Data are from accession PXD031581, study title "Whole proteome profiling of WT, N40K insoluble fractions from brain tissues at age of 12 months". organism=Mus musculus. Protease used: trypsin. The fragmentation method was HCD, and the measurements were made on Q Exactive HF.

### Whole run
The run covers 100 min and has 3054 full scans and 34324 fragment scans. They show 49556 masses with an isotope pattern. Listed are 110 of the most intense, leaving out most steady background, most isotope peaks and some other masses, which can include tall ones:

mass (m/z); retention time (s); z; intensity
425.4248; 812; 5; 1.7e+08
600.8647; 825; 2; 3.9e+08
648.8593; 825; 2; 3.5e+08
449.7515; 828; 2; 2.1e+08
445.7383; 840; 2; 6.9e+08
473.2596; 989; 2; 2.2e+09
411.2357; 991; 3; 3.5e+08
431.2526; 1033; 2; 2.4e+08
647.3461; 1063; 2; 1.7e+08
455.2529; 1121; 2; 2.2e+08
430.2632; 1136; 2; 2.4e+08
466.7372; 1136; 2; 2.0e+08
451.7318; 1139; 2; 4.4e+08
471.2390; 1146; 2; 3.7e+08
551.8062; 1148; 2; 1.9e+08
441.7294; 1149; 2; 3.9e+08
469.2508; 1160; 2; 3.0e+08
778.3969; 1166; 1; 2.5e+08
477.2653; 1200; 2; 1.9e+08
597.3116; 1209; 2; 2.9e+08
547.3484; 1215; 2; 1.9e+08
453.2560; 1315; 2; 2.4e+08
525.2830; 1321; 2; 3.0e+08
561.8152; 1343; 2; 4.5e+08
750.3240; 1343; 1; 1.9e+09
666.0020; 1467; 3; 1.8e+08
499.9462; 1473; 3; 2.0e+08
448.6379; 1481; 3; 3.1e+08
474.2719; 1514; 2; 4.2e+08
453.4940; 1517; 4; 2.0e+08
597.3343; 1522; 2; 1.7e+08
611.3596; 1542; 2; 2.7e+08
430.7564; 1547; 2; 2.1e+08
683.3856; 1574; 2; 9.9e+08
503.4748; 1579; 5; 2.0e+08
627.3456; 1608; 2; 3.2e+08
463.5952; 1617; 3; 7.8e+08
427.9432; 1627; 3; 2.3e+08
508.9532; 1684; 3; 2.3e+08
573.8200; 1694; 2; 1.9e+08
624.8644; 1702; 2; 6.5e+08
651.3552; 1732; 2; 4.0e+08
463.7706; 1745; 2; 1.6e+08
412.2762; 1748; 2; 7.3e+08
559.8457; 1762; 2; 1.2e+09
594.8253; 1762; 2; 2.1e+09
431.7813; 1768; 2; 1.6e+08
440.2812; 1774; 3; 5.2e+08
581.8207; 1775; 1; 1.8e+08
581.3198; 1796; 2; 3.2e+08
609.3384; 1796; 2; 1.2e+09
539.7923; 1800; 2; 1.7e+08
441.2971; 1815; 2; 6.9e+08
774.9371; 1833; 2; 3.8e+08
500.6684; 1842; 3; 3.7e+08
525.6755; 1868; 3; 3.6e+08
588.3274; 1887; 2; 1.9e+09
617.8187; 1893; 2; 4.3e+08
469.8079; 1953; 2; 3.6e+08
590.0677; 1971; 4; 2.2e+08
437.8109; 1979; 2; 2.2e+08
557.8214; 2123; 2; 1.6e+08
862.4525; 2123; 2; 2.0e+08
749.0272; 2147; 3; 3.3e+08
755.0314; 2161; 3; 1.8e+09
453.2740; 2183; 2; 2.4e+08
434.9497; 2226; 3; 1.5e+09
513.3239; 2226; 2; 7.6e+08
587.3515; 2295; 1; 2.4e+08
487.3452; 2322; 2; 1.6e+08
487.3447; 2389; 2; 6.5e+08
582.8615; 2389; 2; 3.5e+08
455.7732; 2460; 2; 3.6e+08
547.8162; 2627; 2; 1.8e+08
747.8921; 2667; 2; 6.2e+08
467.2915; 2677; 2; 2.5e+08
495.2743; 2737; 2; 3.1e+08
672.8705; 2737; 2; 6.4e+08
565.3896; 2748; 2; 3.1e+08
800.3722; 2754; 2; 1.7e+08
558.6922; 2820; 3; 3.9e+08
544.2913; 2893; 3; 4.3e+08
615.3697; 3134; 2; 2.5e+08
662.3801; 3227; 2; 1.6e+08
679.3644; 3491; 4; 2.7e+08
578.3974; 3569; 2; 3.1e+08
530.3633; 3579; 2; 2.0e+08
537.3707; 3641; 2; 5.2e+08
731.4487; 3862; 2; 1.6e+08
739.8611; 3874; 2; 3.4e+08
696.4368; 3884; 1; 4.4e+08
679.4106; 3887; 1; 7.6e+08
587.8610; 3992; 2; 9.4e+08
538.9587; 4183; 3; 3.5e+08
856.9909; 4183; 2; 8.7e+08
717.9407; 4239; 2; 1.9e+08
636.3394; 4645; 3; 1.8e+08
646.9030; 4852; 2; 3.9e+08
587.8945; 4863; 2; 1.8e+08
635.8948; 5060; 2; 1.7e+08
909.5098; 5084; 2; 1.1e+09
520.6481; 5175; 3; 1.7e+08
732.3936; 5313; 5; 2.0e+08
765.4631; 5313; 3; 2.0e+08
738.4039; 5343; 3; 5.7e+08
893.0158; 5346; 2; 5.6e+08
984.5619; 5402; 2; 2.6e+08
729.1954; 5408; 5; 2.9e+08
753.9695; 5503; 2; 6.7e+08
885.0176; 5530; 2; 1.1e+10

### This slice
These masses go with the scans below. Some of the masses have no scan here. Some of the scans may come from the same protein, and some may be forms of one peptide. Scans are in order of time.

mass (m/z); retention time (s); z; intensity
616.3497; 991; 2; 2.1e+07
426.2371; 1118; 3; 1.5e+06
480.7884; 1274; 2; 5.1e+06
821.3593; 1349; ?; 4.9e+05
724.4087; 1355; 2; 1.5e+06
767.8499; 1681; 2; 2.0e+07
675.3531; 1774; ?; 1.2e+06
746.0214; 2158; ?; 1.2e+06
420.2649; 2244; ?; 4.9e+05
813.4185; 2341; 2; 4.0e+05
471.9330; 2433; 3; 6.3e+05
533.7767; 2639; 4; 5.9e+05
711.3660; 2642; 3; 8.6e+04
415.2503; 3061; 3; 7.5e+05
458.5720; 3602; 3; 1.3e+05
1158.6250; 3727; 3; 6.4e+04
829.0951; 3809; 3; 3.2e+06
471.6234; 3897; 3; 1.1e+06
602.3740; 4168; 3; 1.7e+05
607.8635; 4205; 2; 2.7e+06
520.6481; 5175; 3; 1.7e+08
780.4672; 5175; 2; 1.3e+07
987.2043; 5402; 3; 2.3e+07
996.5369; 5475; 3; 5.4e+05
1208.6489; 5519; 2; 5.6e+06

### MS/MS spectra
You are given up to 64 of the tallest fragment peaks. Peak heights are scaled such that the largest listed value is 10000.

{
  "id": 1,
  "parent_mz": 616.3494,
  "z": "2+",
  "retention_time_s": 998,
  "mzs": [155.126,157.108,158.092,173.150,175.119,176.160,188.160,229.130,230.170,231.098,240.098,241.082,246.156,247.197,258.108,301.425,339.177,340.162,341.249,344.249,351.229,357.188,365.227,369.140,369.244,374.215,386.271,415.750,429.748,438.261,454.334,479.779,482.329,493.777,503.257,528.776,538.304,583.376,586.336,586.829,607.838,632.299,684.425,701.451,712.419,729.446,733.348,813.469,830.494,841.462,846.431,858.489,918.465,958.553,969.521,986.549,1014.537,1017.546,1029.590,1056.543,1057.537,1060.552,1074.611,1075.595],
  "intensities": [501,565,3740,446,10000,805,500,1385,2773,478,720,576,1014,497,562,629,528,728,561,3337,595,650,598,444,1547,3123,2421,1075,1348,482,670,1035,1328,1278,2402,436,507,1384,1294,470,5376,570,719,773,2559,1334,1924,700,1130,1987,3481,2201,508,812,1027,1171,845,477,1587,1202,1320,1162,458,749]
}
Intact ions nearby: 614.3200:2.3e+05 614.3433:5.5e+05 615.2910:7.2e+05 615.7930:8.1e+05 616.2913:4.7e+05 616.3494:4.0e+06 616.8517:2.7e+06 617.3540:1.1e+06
Ion assignments: 175.119 is y1 | 246.156 is y2 | 374.215 is y3 | 503.257 is y4 | 632.299 is y5 | 733.348 is y6 | 846.431 is y7 | 386.271 is b1 | 729.446 is b4 | 365.227 is b4^2 | 858.489 is b5 | 429.748 is b5^2 | 986.549 is b6 | 493.777 is b6^2 | 157.108 is y1-18 | 158.092 is y1-17 | 229.130 is y2-17 | 357.188 is y3-17 | 482.329 is b2-17 | 583.376 is b3-17 | 712.419 is b4-17 | 841.462 is b5-17 | 969.521 is b6-17 | 701.451 is a4 | 830.494 is a5 | 958.553 is a6 | 607.838 is precursor-17^2 | 231.098 is int TE | 240.098 is int EQ-18 | 258.108 is int EQ | 230.170 is tag ion
Shortlist:
1. [TMT6plex]-RITEEQAR, low
2. [TMT6plex]-RLTEEQAR, low
Protein: Disks large homolog 4 (Dlg4, Q62108) (or a close relative)

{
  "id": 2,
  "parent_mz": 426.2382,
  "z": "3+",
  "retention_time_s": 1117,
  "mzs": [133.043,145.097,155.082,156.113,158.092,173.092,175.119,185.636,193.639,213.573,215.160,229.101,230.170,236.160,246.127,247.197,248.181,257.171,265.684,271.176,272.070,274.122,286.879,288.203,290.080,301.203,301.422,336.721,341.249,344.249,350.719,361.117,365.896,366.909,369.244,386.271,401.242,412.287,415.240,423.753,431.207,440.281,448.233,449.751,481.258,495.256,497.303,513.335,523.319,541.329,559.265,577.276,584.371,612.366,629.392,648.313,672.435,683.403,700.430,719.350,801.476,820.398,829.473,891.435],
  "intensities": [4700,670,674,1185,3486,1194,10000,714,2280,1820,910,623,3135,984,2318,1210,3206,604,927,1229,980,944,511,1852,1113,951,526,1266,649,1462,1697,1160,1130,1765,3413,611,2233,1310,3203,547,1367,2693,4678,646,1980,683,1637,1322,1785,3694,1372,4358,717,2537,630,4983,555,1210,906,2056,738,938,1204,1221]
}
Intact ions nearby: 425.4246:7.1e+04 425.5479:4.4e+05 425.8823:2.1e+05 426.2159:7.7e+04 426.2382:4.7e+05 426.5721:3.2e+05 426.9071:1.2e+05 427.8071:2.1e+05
Ion assignments: 175.119 is y1 | 288.203 is y2 | 448.233 is y3 | 577.276 is y4 | 648.313 is y5 | 719.350 is y6 | 820.398 is y7 | 891.435 is y8 | 386.271 is b1 | 193.639 is b1^2 | 629.392 is b4 | 700.430 is b5 | 350.719 is b5^2 | 829.473 is b6 | 415.240 is b6^2 | 495.256 is b7^2 | 158.092 is y1-17 | 271.176 is y2-17 | 431.207 is y3-17 | 559.265 is y4-18 | 440.281 is b2-17 | 541.329 is b3-17 | 612.366 is b4-17 | 683.403 is b5-17 | 672.435 is a5 | 801.476 is a6 | 145.097 is int AT-28 | 155.082 is int AT-18 | 173.092 is int AT | 246.127 is int C[Carbamidomethyl]L-28 | 272.070 is int EC[Carbamidomethyl]-18 | 274.122 is int C[Carbamidomethyl]L | 290.080 is int EC[Carbamidomethyl] | 361.117 is int AEC[Carbamidomethyl] | 133.043 is imm. C(cam) | 230.170 is tag ion
Shortlist:
1. [TMT6plex]-RATAAEC[Carbamidomethyl]LR, very high
Protein: SRSF protein kinase 1 (Srpk1, O70551)

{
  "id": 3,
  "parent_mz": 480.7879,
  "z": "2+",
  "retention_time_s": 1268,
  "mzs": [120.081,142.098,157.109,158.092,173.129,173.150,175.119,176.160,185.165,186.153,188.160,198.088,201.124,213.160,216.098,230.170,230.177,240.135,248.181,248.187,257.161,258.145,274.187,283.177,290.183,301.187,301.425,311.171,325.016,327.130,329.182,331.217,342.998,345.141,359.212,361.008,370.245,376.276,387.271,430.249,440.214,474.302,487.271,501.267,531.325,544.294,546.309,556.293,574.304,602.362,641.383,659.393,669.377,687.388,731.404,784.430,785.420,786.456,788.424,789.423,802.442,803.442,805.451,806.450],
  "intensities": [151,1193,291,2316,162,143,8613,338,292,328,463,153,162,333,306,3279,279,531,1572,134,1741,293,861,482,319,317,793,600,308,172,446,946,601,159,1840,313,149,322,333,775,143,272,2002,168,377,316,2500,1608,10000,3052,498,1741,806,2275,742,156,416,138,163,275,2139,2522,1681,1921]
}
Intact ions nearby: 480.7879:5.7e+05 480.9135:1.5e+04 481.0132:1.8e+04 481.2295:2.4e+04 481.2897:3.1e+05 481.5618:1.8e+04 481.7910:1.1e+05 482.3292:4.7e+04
Ion assignments: 175.119 is y1 | 274.187 is y2 | 387.271 is y3 | 474.302 is y4 | 531.325 is y5 | 602.362 is y6 | 359.212 is b1 | 430.249 is b2 | 487.271 is b3 | 574.304 is b4 | 687.388 is b5 | 786.456 is b6 | 157.109 is y1-18 | 158.092 is y1-17 | 257.161 is y2-17 | 370.245 is y3-17 | 556.293 is b4-18 | 669.377 is b5-18 | 331.217 is a1 | 546.309 is a4 | 659.393 is a5 | 173.129 is int SI-28 | 185.165 is int IV-28 | 198.088 is int AGS-18 | 201.124 is int SI | 213.160 is int IV | 216.098 is int AGS | 240.135 is int GSI-18 | 258.145 is int GSI | 329.182 is int AGSI | 230.170 is tag ion
Shortlist:
1. [TMT6plex]-EAGSIVR, very high
Protein: Disks large homolog 4 (Dlg4, Q62108) (or a close relative)

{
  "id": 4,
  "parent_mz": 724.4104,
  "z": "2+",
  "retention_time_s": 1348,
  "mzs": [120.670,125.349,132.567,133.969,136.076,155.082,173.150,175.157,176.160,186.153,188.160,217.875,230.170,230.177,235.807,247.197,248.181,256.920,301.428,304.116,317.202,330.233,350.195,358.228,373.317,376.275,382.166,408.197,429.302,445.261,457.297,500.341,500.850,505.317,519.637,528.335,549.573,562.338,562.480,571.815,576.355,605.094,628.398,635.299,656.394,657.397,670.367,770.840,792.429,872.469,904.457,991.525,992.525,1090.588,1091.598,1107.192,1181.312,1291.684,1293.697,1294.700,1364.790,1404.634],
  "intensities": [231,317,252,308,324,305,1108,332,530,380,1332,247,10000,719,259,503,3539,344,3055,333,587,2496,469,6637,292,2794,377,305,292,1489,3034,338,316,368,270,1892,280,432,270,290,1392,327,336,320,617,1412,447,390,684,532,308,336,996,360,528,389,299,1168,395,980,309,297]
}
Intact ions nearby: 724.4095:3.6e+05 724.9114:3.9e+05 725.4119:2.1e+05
Ion assignments: 376.275 is y1 | 505.317 is y2 | 576.355 is y3 | 792.429 is y5 | 991.525 is y7 | 1090.588 is y8 | 358.228 is b1 | 457.297 is b2 | 528.335 is b3 | 656.394 is b4 | 872.469 is b6 | 330.233 is a1 | 429.302 is a2 | 500.341 is a3 | 628.398 is a4 | 230.170 is tag ion
Shortlist:
1. [TMT6plex]-QVAQSEAEK[TMT6plex], very high
Protein: Zinc finger CCCH domain-containing protein 15 (Zc3h15, Q3TIV5)

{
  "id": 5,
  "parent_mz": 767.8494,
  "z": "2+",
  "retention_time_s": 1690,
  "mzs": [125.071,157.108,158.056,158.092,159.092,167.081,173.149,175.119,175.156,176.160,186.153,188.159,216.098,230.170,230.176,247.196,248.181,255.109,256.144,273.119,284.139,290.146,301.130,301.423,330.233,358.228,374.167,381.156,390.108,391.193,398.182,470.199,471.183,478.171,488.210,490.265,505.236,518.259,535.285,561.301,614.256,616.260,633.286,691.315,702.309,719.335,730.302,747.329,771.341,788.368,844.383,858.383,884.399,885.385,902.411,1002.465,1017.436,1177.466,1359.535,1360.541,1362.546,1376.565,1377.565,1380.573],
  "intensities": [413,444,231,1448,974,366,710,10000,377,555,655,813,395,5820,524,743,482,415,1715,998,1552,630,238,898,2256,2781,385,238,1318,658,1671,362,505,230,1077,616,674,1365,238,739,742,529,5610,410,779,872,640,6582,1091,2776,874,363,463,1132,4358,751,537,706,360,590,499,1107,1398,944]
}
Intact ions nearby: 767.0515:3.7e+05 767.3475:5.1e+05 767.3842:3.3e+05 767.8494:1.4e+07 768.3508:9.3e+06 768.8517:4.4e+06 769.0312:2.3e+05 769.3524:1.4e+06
Ion assignments: 175.119 is y1 | 290.146 is y2 | 391.193 is y3 | 505.236 is y4 | 691.315 is y5 | 788.368 is y6 | 902.411 is y7 | 1017.436 is y8 | 1177.466 is y9 | 358.228 is b1 | 518.259 is b2 | 633.286 is b3 | 747.329 is b4 | 844.383 is b5 | 157.108 is y1-18 | 158.092 is y1-17 | 273.119 is y2-17 | 374.167 is y3-17 | 488.210 is y4-17 | 771.341 is y6-17 | 884.399 is y7-18 | 885.385 is y7-17 | 616.260 is b3-17 | 730.302 is b4-17 | 330.233 is a1 | 490.265 is a2 | 719.335 is a4 | 216.098 is int NT | 256.144 is int PW-28 | 284.139 is int PW | 301.130 is int WN | 390.108 is int C[Carbamidomethyl]DN | 398.182 is int NPW | 614.256 is int PWNTD | 159.092 is imm. W | 230.170 is tag ion
Shortlist:
1. [TMT6plex]-QC[Carbamidomethyl]DNPWNTDR, very high
Protein: Sodium- and chloride-dependent GABA transporter 1 (Slc6a1, P31648)

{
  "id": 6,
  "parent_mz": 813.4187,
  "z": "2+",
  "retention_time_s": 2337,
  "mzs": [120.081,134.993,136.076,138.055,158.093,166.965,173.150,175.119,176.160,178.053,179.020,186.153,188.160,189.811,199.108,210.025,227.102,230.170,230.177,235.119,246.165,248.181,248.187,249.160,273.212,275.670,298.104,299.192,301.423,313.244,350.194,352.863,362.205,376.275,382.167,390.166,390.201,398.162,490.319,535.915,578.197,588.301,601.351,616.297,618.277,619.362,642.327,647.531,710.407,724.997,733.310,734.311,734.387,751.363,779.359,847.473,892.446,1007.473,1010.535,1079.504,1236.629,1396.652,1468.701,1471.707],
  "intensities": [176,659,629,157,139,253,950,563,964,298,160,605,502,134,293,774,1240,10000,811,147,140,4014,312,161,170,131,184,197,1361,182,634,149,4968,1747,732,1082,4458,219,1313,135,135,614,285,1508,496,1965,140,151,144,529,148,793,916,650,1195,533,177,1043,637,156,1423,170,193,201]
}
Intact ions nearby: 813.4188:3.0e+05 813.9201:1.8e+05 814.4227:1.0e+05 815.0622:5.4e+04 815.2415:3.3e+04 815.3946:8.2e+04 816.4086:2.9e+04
Ion assignments: 376.275 is y1 | 490.319 is y2 | 619.362 is y3 | 734.387 is y4 | 847.473 is y5 | 1010.535 is y6 | 1236.629 is y8 | 390.201 is b1 | 616.297 is b3 | 779.359 is b4 | 892.446 is b5 | 1007.473 is b6 | 601.351 is y3-18 | 362.205 is a1 | 588.301 is a3 | 751.363 is a4 | 199.108 is int PE-28 | 227.102 is int PE | 390.166 is int PEY | 618.277 is int PEYLD | 136.076 is imm. Y | 230.170 is tag ion
Shortlist:
1. [TMT6plex]-C[Carbamidomethyl]PEYLDENK[TMT6plex], very high
Protein: Intermembrane lipid transfer protein VPS13A (Vps13a, Q5H8C4)

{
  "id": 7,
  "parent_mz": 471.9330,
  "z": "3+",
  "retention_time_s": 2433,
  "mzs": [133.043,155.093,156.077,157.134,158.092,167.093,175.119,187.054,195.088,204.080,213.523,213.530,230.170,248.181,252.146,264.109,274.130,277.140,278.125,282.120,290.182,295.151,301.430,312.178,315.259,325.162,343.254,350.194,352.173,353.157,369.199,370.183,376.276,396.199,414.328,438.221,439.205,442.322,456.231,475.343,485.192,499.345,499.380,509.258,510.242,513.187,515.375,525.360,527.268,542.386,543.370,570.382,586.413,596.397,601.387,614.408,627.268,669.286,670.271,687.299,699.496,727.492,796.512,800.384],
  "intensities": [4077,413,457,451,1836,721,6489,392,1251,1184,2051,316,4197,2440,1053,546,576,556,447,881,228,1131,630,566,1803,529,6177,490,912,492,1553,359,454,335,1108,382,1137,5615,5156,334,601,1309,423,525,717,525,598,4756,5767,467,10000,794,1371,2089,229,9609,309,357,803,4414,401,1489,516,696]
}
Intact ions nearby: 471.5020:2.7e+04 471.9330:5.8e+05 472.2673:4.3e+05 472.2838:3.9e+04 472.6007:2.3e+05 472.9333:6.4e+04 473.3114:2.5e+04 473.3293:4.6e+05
Ion assignments: 175.119 is y1 | 312.178 is y2 | 369.199 is y3 | 456.231 is y4 | 527.268 is y5 | 687.299 is y6 | 800.384 is y7 | 343.254 is b1 | 442.322 is b2 | 543.370 is b3 | 614.408 is b4 | 727.492 is b5 | 158.092 is y1-17 | 295.151 is y2-17 | 352.173 is y3-17 | 438.221 is y4-18 | 439.205 is y4-17 | 509.258 is y5-18 | 510.242 is y5-17 | 669.286 is y6-18 | 670.271 is y6-17 | 525.360 is b3-18 | 596.397 is b4-18 | 315.259 is a1 | 414.328 is a2 | 515.375 is a3 | 586.413 is a4 | 699.496 is a5 | 167.093 is int GH-28 | 195.088 is int GH | 264.109 is int SGH-18 | 282.120 is int SGH | 353.157 is int ASGH | 133.043 is imm. C(cam) | 230.170 is tag ion
Shortlist:
1. [TMT6plex]-LVTALC[Carbamidomethyl]ASGHR, very high
Protein: Thymidylate kinase (Dtymk, P97930)

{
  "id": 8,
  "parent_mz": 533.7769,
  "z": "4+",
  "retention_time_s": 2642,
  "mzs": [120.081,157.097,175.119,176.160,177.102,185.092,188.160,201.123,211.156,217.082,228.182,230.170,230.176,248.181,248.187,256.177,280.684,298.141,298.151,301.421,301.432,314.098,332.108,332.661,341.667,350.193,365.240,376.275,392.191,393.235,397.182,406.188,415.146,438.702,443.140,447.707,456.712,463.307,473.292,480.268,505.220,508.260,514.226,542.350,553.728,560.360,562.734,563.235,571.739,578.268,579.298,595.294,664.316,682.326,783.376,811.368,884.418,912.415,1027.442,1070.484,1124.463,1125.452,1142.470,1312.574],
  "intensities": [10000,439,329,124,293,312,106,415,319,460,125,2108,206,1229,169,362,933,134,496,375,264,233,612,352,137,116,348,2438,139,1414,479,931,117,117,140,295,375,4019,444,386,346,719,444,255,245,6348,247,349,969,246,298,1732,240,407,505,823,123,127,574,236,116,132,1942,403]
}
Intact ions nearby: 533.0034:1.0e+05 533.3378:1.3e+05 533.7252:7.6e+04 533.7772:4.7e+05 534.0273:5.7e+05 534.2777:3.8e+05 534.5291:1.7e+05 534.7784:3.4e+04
Ion assignments: 376.275 is y1 | 463.307 is y2 | 560.360 is y3 | 280.684 is y3^2 | 256.177 is b2 | 393.235 is b3 | 480.268 is b4 | 595.294 is b5 | 298.151 is b5^2 | 682.326 is b6 | 341.667 is b6^2 | 811.368 is b7 | 406.188 is b7^2 | 912.415 is b8 | 456.712 is b8^2 | 1027.442 is b9 | 514.226 is b9^2 | 1142.470 is b10 | 571.739 is b10^2 | 1312.574 is b12 | 542.350 is y3-18 | 120.081 is b2-17^2 | 578.268 is b5-17 | 664.316 is b6-18 | 332.661 is b6-18^2 | 397.182 is b7-18^2 | 447.707 is b8-18^2 | 505.220 is b9-18^2 | 1124.463 is b10-18 | 1125.452 is b10-17 | 562.734 is b10-18^2 | 228.182 is a2 | 365.240 is a3 | 783.376 is a7 | 884.418 is a8 | 157.097 is int PS-28 | 185.092 is int PS | 217.082 is int SE | 314.098 is int DSE-18 | 332.108 is int DSE | 230.170 is tag ion
Shortlist:
1. RVHSDSETDDIGFIPSK[TMT6plex], very high
Protein: Disks large homolog 4 (Dlg4, Q62108)

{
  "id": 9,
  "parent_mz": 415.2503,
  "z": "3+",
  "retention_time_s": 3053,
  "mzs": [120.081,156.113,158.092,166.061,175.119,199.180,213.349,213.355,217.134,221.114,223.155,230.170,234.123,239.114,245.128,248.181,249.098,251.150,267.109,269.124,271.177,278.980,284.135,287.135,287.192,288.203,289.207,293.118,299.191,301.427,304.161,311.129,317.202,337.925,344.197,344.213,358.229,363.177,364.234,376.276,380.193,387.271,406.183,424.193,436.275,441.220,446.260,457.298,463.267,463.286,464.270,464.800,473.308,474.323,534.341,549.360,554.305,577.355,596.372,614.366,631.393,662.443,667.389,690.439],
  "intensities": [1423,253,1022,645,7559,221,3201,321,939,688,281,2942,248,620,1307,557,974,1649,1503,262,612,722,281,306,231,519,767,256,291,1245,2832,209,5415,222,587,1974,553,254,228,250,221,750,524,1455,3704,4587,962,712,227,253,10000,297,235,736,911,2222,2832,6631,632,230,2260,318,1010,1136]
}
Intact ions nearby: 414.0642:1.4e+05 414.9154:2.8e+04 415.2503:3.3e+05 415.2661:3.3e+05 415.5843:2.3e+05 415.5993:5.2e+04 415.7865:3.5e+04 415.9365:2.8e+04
Ion assignments: 175.119 is y1 | 304.161 is y2 | 441.220 is y3 | 221.114 is y3^2 | 554.305 is y4 | 667.389 is y5 | 317.202 is b1 | 464.270 is b2 | 577.355 is b3 | 690.439 is b4 | 158.092 is y1-17 | 287.135 is y2-17 | 424.193 is y3-17 | 446.260 is b2-18 | 289.207 is a1 | 436.275 is a2 | 549.360 is a3 | 662.443 is a4 | 223.155 is int IH-28 | 239.114 is int HE-28 | 249.098 is int HE-18 | 251.150 is int IH | 267.109 is int HE | 364.234 is int LIH | 380.193 is int IHE | 120.081 is imm. F | 230.170 is tag ion
Shortlist:
1. [TMT6plex]-SFLLIHER, very high
Protein: Zinc finger protein 445 (Znf445, Q8R2V3)

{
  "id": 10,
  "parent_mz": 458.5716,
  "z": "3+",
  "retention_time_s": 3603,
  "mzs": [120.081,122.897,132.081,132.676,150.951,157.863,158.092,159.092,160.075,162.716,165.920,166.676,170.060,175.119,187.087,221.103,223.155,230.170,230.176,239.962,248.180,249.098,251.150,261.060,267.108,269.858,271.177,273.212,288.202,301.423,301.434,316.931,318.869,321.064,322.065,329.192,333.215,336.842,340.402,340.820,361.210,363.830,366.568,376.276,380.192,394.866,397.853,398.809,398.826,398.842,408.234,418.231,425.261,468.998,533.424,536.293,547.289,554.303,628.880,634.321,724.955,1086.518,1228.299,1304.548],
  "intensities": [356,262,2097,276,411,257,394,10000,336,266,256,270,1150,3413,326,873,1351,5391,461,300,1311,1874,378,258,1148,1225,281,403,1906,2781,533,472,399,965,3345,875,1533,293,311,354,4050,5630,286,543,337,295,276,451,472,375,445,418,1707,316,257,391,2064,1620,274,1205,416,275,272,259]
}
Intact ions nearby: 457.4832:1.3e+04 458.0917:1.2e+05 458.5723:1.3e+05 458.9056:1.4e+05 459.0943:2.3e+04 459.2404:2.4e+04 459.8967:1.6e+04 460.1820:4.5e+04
Ion assignments: 175.119 is y1 | 288.202 is y2 | 425.261 is y3 | 554.303 is y4 | 361.210 is b1 | 547.289 is b2 | 634.321 is b3 | 158.092 is y1-17 | 271.177 is y2-17 | 408.234 is y3-17 | 536.293 is y4-18 | 333.215 is a1 | 223.155 is int HI-28 | 249.098 is int EH-18 | 251.150 is int HI | 267.108 is int EH | 380.192 is int EHI | 159.092 is imm. W | 230.170 is tag ion
Shortlist:
1. [TMT6plex]-MWSWEHIR, very high
Protein: Intermembrane lipid transfer protein VPS13A (Vps13a, Q5H8C4)

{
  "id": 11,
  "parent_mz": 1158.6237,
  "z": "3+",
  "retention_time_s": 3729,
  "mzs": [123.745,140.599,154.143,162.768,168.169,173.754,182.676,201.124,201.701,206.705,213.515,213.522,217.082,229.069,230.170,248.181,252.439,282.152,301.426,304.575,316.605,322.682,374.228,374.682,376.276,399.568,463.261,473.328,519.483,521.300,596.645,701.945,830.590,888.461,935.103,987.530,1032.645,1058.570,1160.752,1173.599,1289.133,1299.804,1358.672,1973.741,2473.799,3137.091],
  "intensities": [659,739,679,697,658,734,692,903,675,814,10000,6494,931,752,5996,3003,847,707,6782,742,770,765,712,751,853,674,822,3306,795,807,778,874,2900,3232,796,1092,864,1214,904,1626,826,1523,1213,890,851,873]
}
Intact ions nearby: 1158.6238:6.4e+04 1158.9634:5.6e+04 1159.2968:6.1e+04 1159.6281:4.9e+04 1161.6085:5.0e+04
Ion assignments: 376.276 is y1 | 473.328 is y2 | 830.590 is y3 | 1032.645 is y5 | 1299.804 is y8 | 888.461 is b6 | 987.530 is b7 | 1058.570 is b8 | 1173.599 is b9 | 1358.672 is b11 | 230.170 is tag ion
Shortlist:
1. [Acetyl]-ATDNSK[TMT6plex]VADGQISTEVSEAPVASDK[TMT6plex]PK[TMT6plex], high
Protein: Sodium- and chloride-dependent GABA transporter 1 (Slc6a1, P31648)

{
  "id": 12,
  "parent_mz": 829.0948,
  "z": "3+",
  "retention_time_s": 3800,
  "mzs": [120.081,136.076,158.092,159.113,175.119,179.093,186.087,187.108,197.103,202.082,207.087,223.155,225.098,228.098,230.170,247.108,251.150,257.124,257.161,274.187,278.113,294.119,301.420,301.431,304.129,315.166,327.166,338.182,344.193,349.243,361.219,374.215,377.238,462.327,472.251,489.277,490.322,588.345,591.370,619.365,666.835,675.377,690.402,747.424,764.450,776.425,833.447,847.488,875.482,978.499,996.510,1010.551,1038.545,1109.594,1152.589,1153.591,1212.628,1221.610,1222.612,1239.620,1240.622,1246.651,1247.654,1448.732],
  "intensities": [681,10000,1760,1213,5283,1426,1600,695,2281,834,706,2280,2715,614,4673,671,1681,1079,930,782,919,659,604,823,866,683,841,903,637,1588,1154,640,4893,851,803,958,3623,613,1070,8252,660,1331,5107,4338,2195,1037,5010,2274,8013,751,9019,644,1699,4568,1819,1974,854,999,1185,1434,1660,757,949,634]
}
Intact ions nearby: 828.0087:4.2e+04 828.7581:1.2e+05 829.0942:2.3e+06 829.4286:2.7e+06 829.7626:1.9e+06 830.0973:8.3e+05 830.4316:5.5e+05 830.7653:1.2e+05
Ion assignments: 175.119 is y1 | 274.187 is y2 | 361.219 is y3 | 489.277 is y4 | 588.345 is y5 | 675.377 is y6 | 776.425 is y7 | 833.447 is y8 | 996.510 is y9 | 1109.594 is y10 | 1246.651 is y11 | 377.238 is b1 | 490.322 is b2 | 619.365 is b3 | 690.402 is b4 | 747.424 is b5 | 875.482 is b6 | 1038.545 is b7 | 1152.589 is b8 | 1239.620 is b9 | 158.092 is y1-17 | 257.161 is y2-17 | 344.193 is y3-17 | 472.251 is y4-17 | 978.499 is y9-18 | 1221.610 is b9-18 | 349.243 is a1 | 462.327 is a2 | 591.370 is a3 | 847.488 is a6 | 1010.551 is a7 | 159.113 is int SV-28 | 186.087 is int GQ | 187.108 is int SV | 197.103 is int SH-28 | 202.082 is int NS | 207.087 is int SH-18 | 223.155 is int HL-28 | 225.098 is int SH | 251.150 is int HL | 257.124 is int AGQ | 278.113 is int YN | 315.166 is int SVQ | 338.182 is int SHL | 120.081 is imm. F | 136.076 is imm. Y | 230.170 is tag ion | 1153.591 is b8 13C | 1222.612 is b9-18 13C | 1240.622 is b9 13C | 1247.654 is y11 13C
Shortlist:
1. [TMT6plex]-FIEAGQYNSHLYGTSVQSVR, very high
Protein: Disks large homolog 4 (Dlg4, Q62108)

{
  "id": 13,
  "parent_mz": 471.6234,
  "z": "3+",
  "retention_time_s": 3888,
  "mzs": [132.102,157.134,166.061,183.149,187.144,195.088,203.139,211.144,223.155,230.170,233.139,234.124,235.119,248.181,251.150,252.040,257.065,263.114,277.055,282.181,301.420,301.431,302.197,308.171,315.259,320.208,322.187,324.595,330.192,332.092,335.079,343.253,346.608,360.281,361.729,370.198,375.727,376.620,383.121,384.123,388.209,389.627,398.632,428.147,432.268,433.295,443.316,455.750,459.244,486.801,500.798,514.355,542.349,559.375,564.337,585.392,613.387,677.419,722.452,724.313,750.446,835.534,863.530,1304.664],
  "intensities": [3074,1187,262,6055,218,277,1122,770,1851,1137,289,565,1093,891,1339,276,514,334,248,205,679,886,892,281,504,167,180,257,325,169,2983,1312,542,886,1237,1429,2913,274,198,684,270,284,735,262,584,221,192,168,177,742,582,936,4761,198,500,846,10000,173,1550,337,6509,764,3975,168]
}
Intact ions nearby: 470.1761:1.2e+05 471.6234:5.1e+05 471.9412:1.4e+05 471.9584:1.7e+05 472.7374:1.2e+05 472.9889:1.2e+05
Ion assignments: 132.102 is y1 | 203.139 is y2 | 343.253 is b1 | 542.349 is b3 | 613.387 is b4 | 750.446 is b5 | 375.727 is b5^2 | 863.530 is b6 | 432.268 is b6^2 | 500.798 is b7^2 | 315.259 is a1 | 443.316 is a2 | 514.355 is a3 | 585.392 is a4 | 722.452 is a5 | 835.534 is a6 | 183.149 is int PI-28 | 211.144 is int PI | 223.155 is int HL-28 | 235.119 is int HP | 251.150 is int HL | 282.181 is int PIA | 322.187 is int AHL | 388.209 is int HLH | 459.244 is int AHLH | 230.170 is tag ion
Shortlist:
1. [TMT6plex]-LQAAHLHPIAI, very high
Protein: Disks large homolog 4 (Dlg4, Q62108)

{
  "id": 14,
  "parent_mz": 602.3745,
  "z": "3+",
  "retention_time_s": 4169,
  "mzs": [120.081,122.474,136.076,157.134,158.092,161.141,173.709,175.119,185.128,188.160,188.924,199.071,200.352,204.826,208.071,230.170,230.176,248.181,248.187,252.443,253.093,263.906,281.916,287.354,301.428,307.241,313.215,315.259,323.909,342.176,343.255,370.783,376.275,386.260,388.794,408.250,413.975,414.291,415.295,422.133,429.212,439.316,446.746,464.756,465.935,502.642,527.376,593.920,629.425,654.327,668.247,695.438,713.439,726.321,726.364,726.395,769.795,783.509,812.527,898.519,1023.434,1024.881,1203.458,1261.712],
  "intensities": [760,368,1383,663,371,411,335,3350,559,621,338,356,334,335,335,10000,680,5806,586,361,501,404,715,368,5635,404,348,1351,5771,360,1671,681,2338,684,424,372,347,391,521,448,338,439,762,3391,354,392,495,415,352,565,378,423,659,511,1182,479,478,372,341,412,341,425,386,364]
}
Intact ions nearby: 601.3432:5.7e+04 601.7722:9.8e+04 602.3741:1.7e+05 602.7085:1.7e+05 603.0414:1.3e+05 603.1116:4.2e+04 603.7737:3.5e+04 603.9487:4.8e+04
Ion assignments: 175.119 is y1 | 695.438 is y3 | 343.255 is b1 | 414.291 is b2 | 527.376 is b3 | 713.439 is b5 | 898.519 is b7 | 158.092 is y1-17 | 1261.712 is y9-17 | 315.259 is a1 | 136.076 is imm. Y | 230.170 is tag ion
Shortlist:
1. [TMT6plex]-IALEGANVIYK[TMT6plex]R, moderate
Protein: TATA box-binding protein-like 1 (Tbpl1, P62340), if the peptide is right

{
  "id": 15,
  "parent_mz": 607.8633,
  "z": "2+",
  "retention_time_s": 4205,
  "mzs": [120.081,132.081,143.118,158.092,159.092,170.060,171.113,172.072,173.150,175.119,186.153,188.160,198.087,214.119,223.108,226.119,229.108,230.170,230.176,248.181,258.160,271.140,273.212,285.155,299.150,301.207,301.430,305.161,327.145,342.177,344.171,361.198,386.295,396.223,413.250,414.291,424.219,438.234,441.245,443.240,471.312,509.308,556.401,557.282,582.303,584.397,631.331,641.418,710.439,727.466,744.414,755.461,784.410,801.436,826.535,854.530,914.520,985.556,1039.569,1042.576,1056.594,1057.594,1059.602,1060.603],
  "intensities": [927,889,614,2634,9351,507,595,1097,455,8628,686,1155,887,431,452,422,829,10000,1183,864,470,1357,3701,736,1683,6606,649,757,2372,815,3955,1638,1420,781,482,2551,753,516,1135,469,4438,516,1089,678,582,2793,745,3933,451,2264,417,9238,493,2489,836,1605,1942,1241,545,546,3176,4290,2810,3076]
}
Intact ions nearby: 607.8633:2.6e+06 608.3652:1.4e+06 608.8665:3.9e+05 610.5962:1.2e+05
Ion assignments: 175.119 is y1 | 361.198 is y2 | 631.331 is y5 | 744.414 is y6 | 801.436 is y7 | 914.520 is y8 | 301.207 is b1 | 414.291 is b2 | 471.312 is b3 | 584.397 is b4 | 641.418 is b5 | 755.461 is b6 | 854.530 is b7 | 158.092 is y1-17 | 344.171 is y2-17 | 443.240 is y3-17 | 557.282 is y4-17 | 784.410 is y7-17 | 273.212 is a1 | 386.295 is a2 | 556.401 is a4 | 727.466 is a6 | 826.535 is a7 | 143.118 is int IG-28 | 171.113 is int IG | 172.072 is int GN | 214.119 is int NV | 271.140 is int GNV | 285.155 is int LGN | 342.177 is int GLGN | 159.092 is imm. W | 230.170 is tag ion
Shortlist:
1. [TMT6plex]-AIGLGNVWR, very high
Protein: Sodium- and chloride-dependent GABA transporter 1 (Slc6a1, P31648)

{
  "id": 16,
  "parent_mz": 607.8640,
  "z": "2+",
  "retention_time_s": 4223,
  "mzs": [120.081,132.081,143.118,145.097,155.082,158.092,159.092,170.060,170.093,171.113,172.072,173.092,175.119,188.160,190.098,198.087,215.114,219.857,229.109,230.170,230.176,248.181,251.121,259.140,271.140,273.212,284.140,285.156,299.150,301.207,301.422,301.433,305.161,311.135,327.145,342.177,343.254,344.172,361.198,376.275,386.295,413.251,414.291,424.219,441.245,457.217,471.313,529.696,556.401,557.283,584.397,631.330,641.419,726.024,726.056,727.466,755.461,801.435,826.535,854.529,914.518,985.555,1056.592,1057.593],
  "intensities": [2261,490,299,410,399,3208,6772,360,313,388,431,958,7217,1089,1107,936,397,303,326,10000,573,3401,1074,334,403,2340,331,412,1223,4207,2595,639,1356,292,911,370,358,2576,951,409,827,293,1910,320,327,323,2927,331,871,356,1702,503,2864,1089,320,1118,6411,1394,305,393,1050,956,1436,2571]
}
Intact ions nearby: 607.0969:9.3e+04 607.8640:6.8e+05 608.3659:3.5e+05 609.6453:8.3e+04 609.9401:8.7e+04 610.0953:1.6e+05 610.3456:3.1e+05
Same precursor as scan 15 and at about the same time. The peaks in common include scan 15's b5, b6, b7, y1, y2, y5, y7 and y8.
Ion assignments: 175.119 is y1 | 361.198 is y2 | 631.330 is y5 | 801.435 is y7 | 914.518 is y8 | 301.207 is b1 | 414.291 is b2 | 471.313 is b3 | 584.397 is b4 | 641.419 is b5 | 755.461 is b6 | 854.529 is b7 | 158.092 is y1-17 | 344.172 is y2-17 | 557.283 is y4-17 | 273.212 is a1 | 386.295 is a2 | 556.401 is a4 | 727.466 is a6 | 826.535 is a7 | 143.118 is int IG-28 | 171.113 is int IG | 172.072 is int GN | 271.140 is int GNV | 285.156 is int LGN | 342.177 is int GLGN | 457.217 is int GNVW | 159.092 is imm. W | 230.170 is tag ion
Shortlist:
1. [TMT6plex]-AIGLGNVWR, very high
Protein: Sodium- and chloride-dependent GABA transporter 1 (Slc6a1, P31648)

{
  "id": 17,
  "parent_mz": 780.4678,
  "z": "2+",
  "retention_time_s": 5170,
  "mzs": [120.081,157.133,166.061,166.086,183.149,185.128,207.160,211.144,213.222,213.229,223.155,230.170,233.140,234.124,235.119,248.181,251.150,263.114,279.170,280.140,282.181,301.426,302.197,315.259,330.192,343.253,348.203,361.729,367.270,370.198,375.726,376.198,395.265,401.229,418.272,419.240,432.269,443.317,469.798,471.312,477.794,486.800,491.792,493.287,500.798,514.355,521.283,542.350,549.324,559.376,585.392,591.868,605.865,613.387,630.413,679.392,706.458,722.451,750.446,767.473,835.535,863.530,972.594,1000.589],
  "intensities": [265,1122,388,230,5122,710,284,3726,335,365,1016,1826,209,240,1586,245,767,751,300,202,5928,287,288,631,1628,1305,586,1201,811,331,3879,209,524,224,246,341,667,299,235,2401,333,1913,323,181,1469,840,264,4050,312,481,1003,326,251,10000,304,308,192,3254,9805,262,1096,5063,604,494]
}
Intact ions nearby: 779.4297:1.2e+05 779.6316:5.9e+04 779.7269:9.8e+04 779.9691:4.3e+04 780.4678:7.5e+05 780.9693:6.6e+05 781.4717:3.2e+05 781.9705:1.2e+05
Compared with scan 13, this peptide measures about 147.07 Da heavier. The peaks in common include scan 13's b1, b3, b4, b5, b6, b6^2 and b7^2. Moved by the same mass: that scan's y1 to 279.170 (y2 here).
Ion assignments: 166.086 is y1 | 279.170 is y2 | 343.253 is b1 | 471.312 is b2 | 542.350 is b3 | 613.387 is b4 | 750.446 is b5 | 863.530 is b6 | 432.269 is b6^2 | 1000.589 is b7 | 500.798 is b7^2 | 549.324 is b8^2 | 605.865 is b9^2 | 491.792 is b7-18^2 | 315.259 is a1 | 443.317 is a2 | 514.355 is a3 | 585.392 is a4 | 722.451 is a5 | 835.535 is a6 | 972.594 is a7 | 157.133 is int IA-28 | 183.149 is int PI-28 | 185.128 is int IA | 211.144 is int PI | 223.155 is int HL-28 | 235.119 is int HP | 251.150 is int HL | 280.140 is int AAH | 282.181 is int PIA | 348.203 is int LHP | 395.265 is int PIAI | 419.240 is int HPIA | 120.081 is imm. F | 230.170 is tag ion
Shortlist:
1. [TMT6plex]-LQAAHLHPIAIF, very high
Protein: Disks large homolog 4 (Dlg4, Q62108)

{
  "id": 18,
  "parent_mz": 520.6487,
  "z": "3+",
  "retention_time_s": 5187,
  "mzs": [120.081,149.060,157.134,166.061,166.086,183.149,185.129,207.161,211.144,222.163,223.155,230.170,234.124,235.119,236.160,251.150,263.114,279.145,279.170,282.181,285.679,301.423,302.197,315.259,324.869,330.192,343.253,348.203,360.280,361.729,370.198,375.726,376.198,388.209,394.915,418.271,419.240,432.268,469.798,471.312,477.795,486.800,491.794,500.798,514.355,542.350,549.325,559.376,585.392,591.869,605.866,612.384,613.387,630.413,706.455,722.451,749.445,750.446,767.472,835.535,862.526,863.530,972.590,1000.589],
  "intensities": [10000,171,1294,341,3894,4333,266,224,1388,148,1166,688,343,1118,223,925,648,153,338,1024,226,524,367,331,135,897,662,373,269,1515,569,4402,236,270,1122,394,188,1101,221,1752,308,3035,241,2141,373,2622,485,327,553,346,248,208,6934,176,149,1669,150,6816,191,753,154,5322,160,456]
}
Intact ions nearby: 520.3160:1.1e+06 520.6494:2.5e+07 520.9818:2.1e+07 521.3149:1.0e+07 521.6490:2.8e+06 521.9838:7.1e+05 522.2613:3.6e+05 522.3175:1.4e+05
Same neutral mass as scan 17, in a different charge state and at about the same time. Recurring here: that scan's b6, b6^2, b7, b7^2, b8^2, b9^2, y1 and y2.
Ion assignments: 166.086 is y1 | 279.170 is y2 | 343.253 is b1 | 471.312 is b2 | 542.350 is b3 | 613.387 is b4 | 750.446 is b5 | 375.726 is b5^2 | 863.530 is b6 | 432.268 is b6^2 | 1000.589 is b7 | 500.798 is b7^2 | 549.325 is b8^2 | 605.866 is b9^2 | 491.794 is b7-18^2 | 315.259 is a1 | 514.355 is a3 | 585.392 is a4 | 722.451 is a5 | 835.535 is a6 | 972.590 is a7 | 157.134 is int IA-28 | 183.149 is int PI-28 | 185.129 is int IA | 211.144 is int PI | 223.155 is int HL-28 | 235.119 is int HP | 251.150 is int HL | 282.181 is int PIA | 348.203 is int LHP | 388.209 is int HLH | 419.240 is int HPIA | 120.081 is imm. F | 230.170 is tag ion
Shortlist:
1. [TMT6plex]-LQAAHLHPIAIF, very high
Protein: Disks large homolog 4 (Dlg4, Q62108)

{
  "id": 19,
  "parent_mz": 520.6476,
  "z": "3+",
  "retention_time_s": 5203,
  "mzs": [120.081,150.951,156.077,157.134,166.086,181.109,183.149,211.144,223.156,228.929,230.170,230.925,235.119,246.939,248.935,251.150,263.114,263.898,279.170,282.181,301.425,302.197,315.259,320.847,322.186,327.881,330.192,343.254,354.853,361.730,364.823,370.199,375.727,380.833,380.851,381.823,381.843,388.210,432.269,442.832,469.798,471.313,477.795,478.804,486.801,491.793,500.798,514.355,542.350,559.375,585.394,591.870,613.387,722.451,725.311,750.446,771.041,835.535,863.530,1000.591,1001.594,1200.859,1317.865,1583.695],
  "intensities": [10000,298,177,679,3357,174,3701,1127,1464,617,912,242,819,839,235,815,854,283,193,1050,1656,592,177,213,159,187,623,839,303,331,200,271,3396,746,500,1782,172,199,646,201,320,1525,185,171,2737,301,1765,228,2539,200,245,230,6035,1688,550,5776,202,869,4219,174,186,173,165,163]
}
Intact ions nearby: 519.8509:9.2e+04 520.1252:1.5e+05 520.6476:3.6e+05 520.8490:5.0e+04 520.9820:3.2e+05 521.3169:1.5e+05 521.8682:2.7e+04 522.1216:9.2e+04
The same neutral mass as scan 17, at another charge. The peaks in common include that scan's b4, b5, b6, b6^2, b7, b7^2, y1 and y2.
Ion assignments: 166.086 is y1 | 279.170 is y2 | 343.254 is b1 | 471.313 is b2 | 542.350 is b3 | 613.387 is b4 | 750.446 is b5 | 375.727 is b5^2 | 863.530 is b6 | 432.269 is b6^2 | 1000.591 is b7 | 500.798 is b7^2 | 491.793 is b7-18^2 | 315.259 is a1 | 514.355 is a3 | 585.394 is a4 | 722.451 is a5 | 835.535 is a6 | 183.149 is int PI-28 | 211.144 is int PI | 223.156 is int HL-28 | 235.119 is int HP | 251.150 is int HL | 282.181 is int PIA | 322.186 is int AHL | 388.210 is int HLH | 120.081 is imm. F | 230.170 is tag ion | 1001.594 is b7 13C
Shortlist:
1. [TMT6plex]-LQAAHLHPIAIF, very high
Protein: Disks large homolog 4 (Dlg4, Q62108)

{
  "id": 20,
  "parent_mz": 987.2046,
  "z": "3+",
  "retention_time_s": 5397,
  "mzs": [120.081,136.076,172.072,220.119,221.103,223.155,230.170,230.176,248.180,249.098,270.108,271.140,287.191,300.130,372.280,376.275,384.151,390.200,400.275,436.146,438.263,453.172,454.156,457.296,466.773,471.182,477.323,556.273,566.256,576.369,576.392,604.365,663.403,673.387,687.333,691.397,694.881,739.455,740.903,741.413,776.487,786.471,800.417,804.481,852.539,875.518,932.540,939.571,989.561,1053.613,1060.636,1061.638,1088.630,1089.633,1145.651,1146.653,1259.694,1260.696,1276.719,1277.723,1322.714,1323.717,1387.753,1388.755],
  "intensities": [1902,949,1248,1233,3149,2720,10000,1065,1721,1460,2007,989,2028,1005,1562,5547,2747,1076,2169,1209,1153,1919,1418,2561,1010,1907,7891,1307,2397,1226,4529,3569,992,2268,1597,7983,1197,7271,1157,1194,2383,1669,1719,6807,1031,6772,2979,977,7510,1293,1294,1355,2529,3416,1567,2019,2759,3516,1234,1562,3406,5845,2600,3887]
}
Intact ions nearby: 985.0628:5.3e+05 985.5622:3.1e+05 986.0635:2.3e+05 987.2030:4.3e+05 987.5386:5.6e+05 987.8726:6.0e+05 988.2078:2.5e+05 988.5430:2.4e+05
Ion assignments: 376.275 is y1 | 477.323 is y2 | 576.392 is y3 | 739.455 is y4 | 852.539 is y5 | 939.571 is y6 | 1053.613 is y7 | 1322.714 is y10 | 287.191 is b1 | 400.275 is b2 | 457.296 is b3 | 604.365 is b4 | 691.397 is b5 | 804.481 is b6 | 875.518 is b7 | 932.540 is b8 | 989.561 is b9 | 1088.630 is b10 | 1145.651 is b11 | 1259.694 is b12 | 1387.753 is b13 | 673.387 is b5-18 | 786.471 is b6-18 | 372.280 is a2 | 576.369 is a4 | 663.403 is a5 | 776.487 is a6 | 1060.636 is a10 | 172.072 is int GN | 270.108 is int PGD | 271.140 is int VGN | 300.130 is int GNQ | 384.151 is int PGDN | 471.182 is int PGDNS | 120.081 is imm. F | 136.076 is imm. Y | 230.170 is tag ion | 1061.638 is a10 13C | 1089.633 is b10 13C | 1146.653 is b11 13C | 1260.696 is b12 13C | 1388.755 is b13 13C
Shortlist:
1. [TMT6plex]-GLGFSIAGGVGNQHIPGDNSIYVTK[TMT6plex], very high
Protein: Disks large homolog 4 (Dlg4, Q62108) (or a close relative)

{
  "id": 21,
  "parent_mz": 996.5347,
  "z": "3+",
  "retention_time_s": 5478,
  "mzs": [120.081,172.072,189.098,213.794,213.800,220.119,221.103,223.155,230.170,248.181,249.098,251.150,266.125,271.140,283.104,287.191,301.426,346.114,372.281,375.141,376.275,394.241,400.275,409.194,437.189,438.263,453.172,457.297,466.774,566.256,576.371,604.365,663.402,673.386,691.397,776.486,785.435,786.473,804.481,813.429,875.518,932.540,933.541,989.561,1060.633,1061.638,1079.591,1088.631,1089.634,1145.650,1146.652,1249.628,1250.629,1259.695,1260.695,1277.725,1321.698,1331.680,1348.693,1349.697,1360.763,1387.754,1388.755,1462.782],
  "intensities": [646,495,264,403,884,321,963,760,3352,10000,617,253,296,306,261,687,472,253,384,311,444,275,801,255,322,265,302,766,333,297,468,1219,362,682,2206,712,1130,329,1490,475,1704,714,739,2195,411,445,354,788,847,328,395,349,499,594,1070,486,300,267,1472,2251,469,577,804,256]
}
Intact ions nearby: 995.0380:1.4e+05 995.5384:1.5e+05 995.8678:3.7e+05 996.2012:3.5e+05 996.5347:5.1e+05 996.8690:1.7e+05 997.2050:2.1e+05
Ion assignments: 376.275 is y1 | 287.191 is b1 | 400.275 is b2 | 457.297 is b3 | 604.365 is b4 | 691.397 is b5 | 804.481 is b6 | 875.518 is b7 | 932.540 is b8 | 989.561 is b9 | 673.386 is b5-18 | 786.473 is b6-18 | 372.281 is a2 | 576.371 is a4 | 663.402 is a5 | 776.486 is a6 | 120.081 is imm. F | 230.170 is tag ion | 933.541 is b8 13C
Shortlist:
1. [TMT6plex]-GLGFSIAGGTDNPHIGDDPSIFITK[TMT6plex], high
Protein: Disks large homolog 4 (Dlg4, Q62108)

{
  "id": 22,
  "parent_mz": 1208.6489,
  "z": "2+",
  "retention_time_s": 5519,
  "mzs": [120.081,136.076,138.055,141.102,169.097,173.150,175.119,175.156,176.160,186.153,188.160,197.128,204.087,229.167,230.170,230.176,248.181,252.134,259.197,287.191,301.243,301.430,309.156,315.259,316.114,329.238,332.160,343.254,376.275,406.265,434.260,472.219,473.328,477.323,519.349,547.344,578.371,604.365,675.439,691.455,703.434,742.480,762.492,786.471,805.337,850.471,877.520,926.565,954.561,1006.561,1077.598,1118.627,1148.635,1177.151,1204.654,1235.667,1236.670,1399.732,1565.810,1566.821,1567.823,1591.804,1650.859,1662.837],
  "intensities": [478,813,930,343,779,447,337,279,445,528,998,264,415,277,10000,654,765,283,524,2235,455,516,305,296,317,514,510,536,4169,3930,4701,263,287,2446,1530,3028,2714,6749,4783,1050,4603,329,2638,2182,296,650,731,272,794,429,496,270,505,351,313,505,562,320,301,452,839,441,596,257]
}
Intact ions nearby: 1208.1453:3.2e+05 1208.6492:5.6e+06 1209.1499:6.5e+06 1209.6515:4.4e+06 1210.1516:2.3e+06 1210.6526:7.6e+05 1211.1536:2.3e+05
Ion assignments: 376.275 is y1 | 477.323 is y2 | 578.371 is y3 | 691.455 is y4 | 762.492 is y5 | 877.520 is y6 | 1006.561 is y7 | 1077.598 is y8 | 1148.635 is y9 | 1235.667 is y10 | 1566.821 is y13 | 287.191 is b1 | 434.260 is b2 | 547.344 is b3 | 604.365 is b4 | 703.434 is b5 | 850.471 is b6 | 786.471 is b6-64 | 954.561 is b8-64 | 1204.654 is b10-64 | 259.197 is a1 | 406.265 is a2 | 519.349 is a3 | 675.439 is a5 | 141.102 is int PA-28 | 169.097 is int PA | 316.114 is int AED | 332.160 is int PAY | 120.081 is imm. F | 136.076 is imm. Y | 230.170 is tag ion | 1236.670 is y10 13C | 1567.823 is y13 13C
Shortlist:
1. [TMT6plex]-GFLGVM[Oxidation]PAYSAAEDALTTK[TMT6plex], very high
Protein: Ketimine reductase mu-crystallin (Crym, O54983)

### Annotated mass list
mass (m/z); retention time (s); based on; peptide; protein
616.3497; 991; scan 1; [TMT6plex]-RITEEQAR (I or L uncertain); Dlg4 (or a close relative)
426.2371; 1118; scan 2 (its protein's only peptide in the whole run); [TMT6plex]-RATAAEC[Carbamidomethyl]LR; Srpk1 (rests on one peptide)
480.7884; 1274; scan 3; [TMT6plex]-EAGSIVR; Dlg4 (or a close relative)
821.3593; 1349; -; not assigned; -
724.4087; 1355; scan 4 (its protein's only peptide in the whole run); [TMT6plex]-QVAQSEAEK[TMT6plex]; Zc3h15 (rests on one peptide)
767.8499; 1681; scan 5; [TMT6plex]-QC[Carbamidomethyl]DNPWNTDR; Slc6a1
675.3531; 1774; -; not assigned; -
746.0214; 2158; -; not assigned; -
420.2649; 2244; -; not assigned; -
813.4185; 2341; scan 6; [TMT6plex]-C[Carbamidomethyl]PEYLDENK[TMT6plex]; Vps13a
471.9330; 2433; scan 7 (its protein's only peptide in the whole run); [TMT6plex]-LVTALC[Carbamidomethyl]ASGHR; Dtymk (rests on one peptide)
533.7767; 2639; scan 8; RVHSDSETDDIGFIPSK[TMT6plex]; Dlg4
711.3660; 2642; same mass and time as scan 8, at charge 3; RVHSDSETDDIGFIPSK[TMT6plex]; Dlg4
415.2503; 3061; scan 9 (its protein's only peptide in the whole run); [TMT6plex]-SFLLIHER; Znf445 (rests on one peptide)
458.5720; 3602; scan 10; [TMT6plex]-MWSWEHIR; Vps13a
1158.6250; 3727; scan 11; [Acetyl]-ATDNSK[TMT6plex]VADGQISTEVSEAPVASDK[TMT6plex]PK[TMT6plex]; Slc6a1
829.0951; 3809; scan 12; [TMT6plex]-FIEAGQYNSHLYGTSVQSVR; Dlg4
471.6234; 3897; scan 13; [TMT6plex]-LQAAHLHPIAI; Dlg4
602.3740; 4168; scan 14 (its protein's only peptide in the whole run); [TMT6plex]-IALEGANVIYK[TMT6plex]R (uncertain); Tbpl1, if the peptide is right (rests on one peptide)
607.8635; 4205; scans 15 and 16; [TMT6plex]-AIGLGNVWR; Slc6a1
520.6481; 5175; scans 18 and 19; [TMT6plex]-LQAAHLHPIAIF; Dlg4
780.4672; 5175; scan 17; [TMT6plex]-LQAAHLHPIAIF; Dlg4
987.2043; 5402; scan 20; [TMT6plex]-GLGFSIAGGVGNQHIPGDNSIYVTK[TMT6plex]; Dlg4 (or a close relative)
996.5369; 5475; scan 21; [TMT6plex]-GLGFSIAGGTDNPHIGDDPSIFITK[TMT6plex]; Dlg4
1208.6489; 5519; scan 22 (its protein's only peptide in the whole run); [TMT6plex]-GFLGVM[Oxidation]PAYSAAEDALTTK[TMT6plex]; Crym (rests on one peptide)

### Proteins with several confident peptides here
- Scans 1, 3, 8, 12, 13, 17, 18, 19, 20 and 21: 8 peptides of Disks large homolog 4 (Dlg4, Q62108). These scans cover residues 74-98, 139-145, 169-193, 475-491, 598-617, 638-649 and 664-671 of its 724 residues. 3 of the peptides could also come from a close relative.
- Scans 5, 11, 15 and 16: 3 peptides of Sodium- and chloride-dependent GABA transporter 1 (Slc6a1, P31648). These scans cover residues 2-28, 61-69 and 163-172 of its 599 residues.
- Scans 6 and 10: 2 peptides of Intermembrane lipid transfer protein VPS13A (Vps13a, Q5H8C4). These scans cover residues 349-356 and 933-941 of its 3166 residues.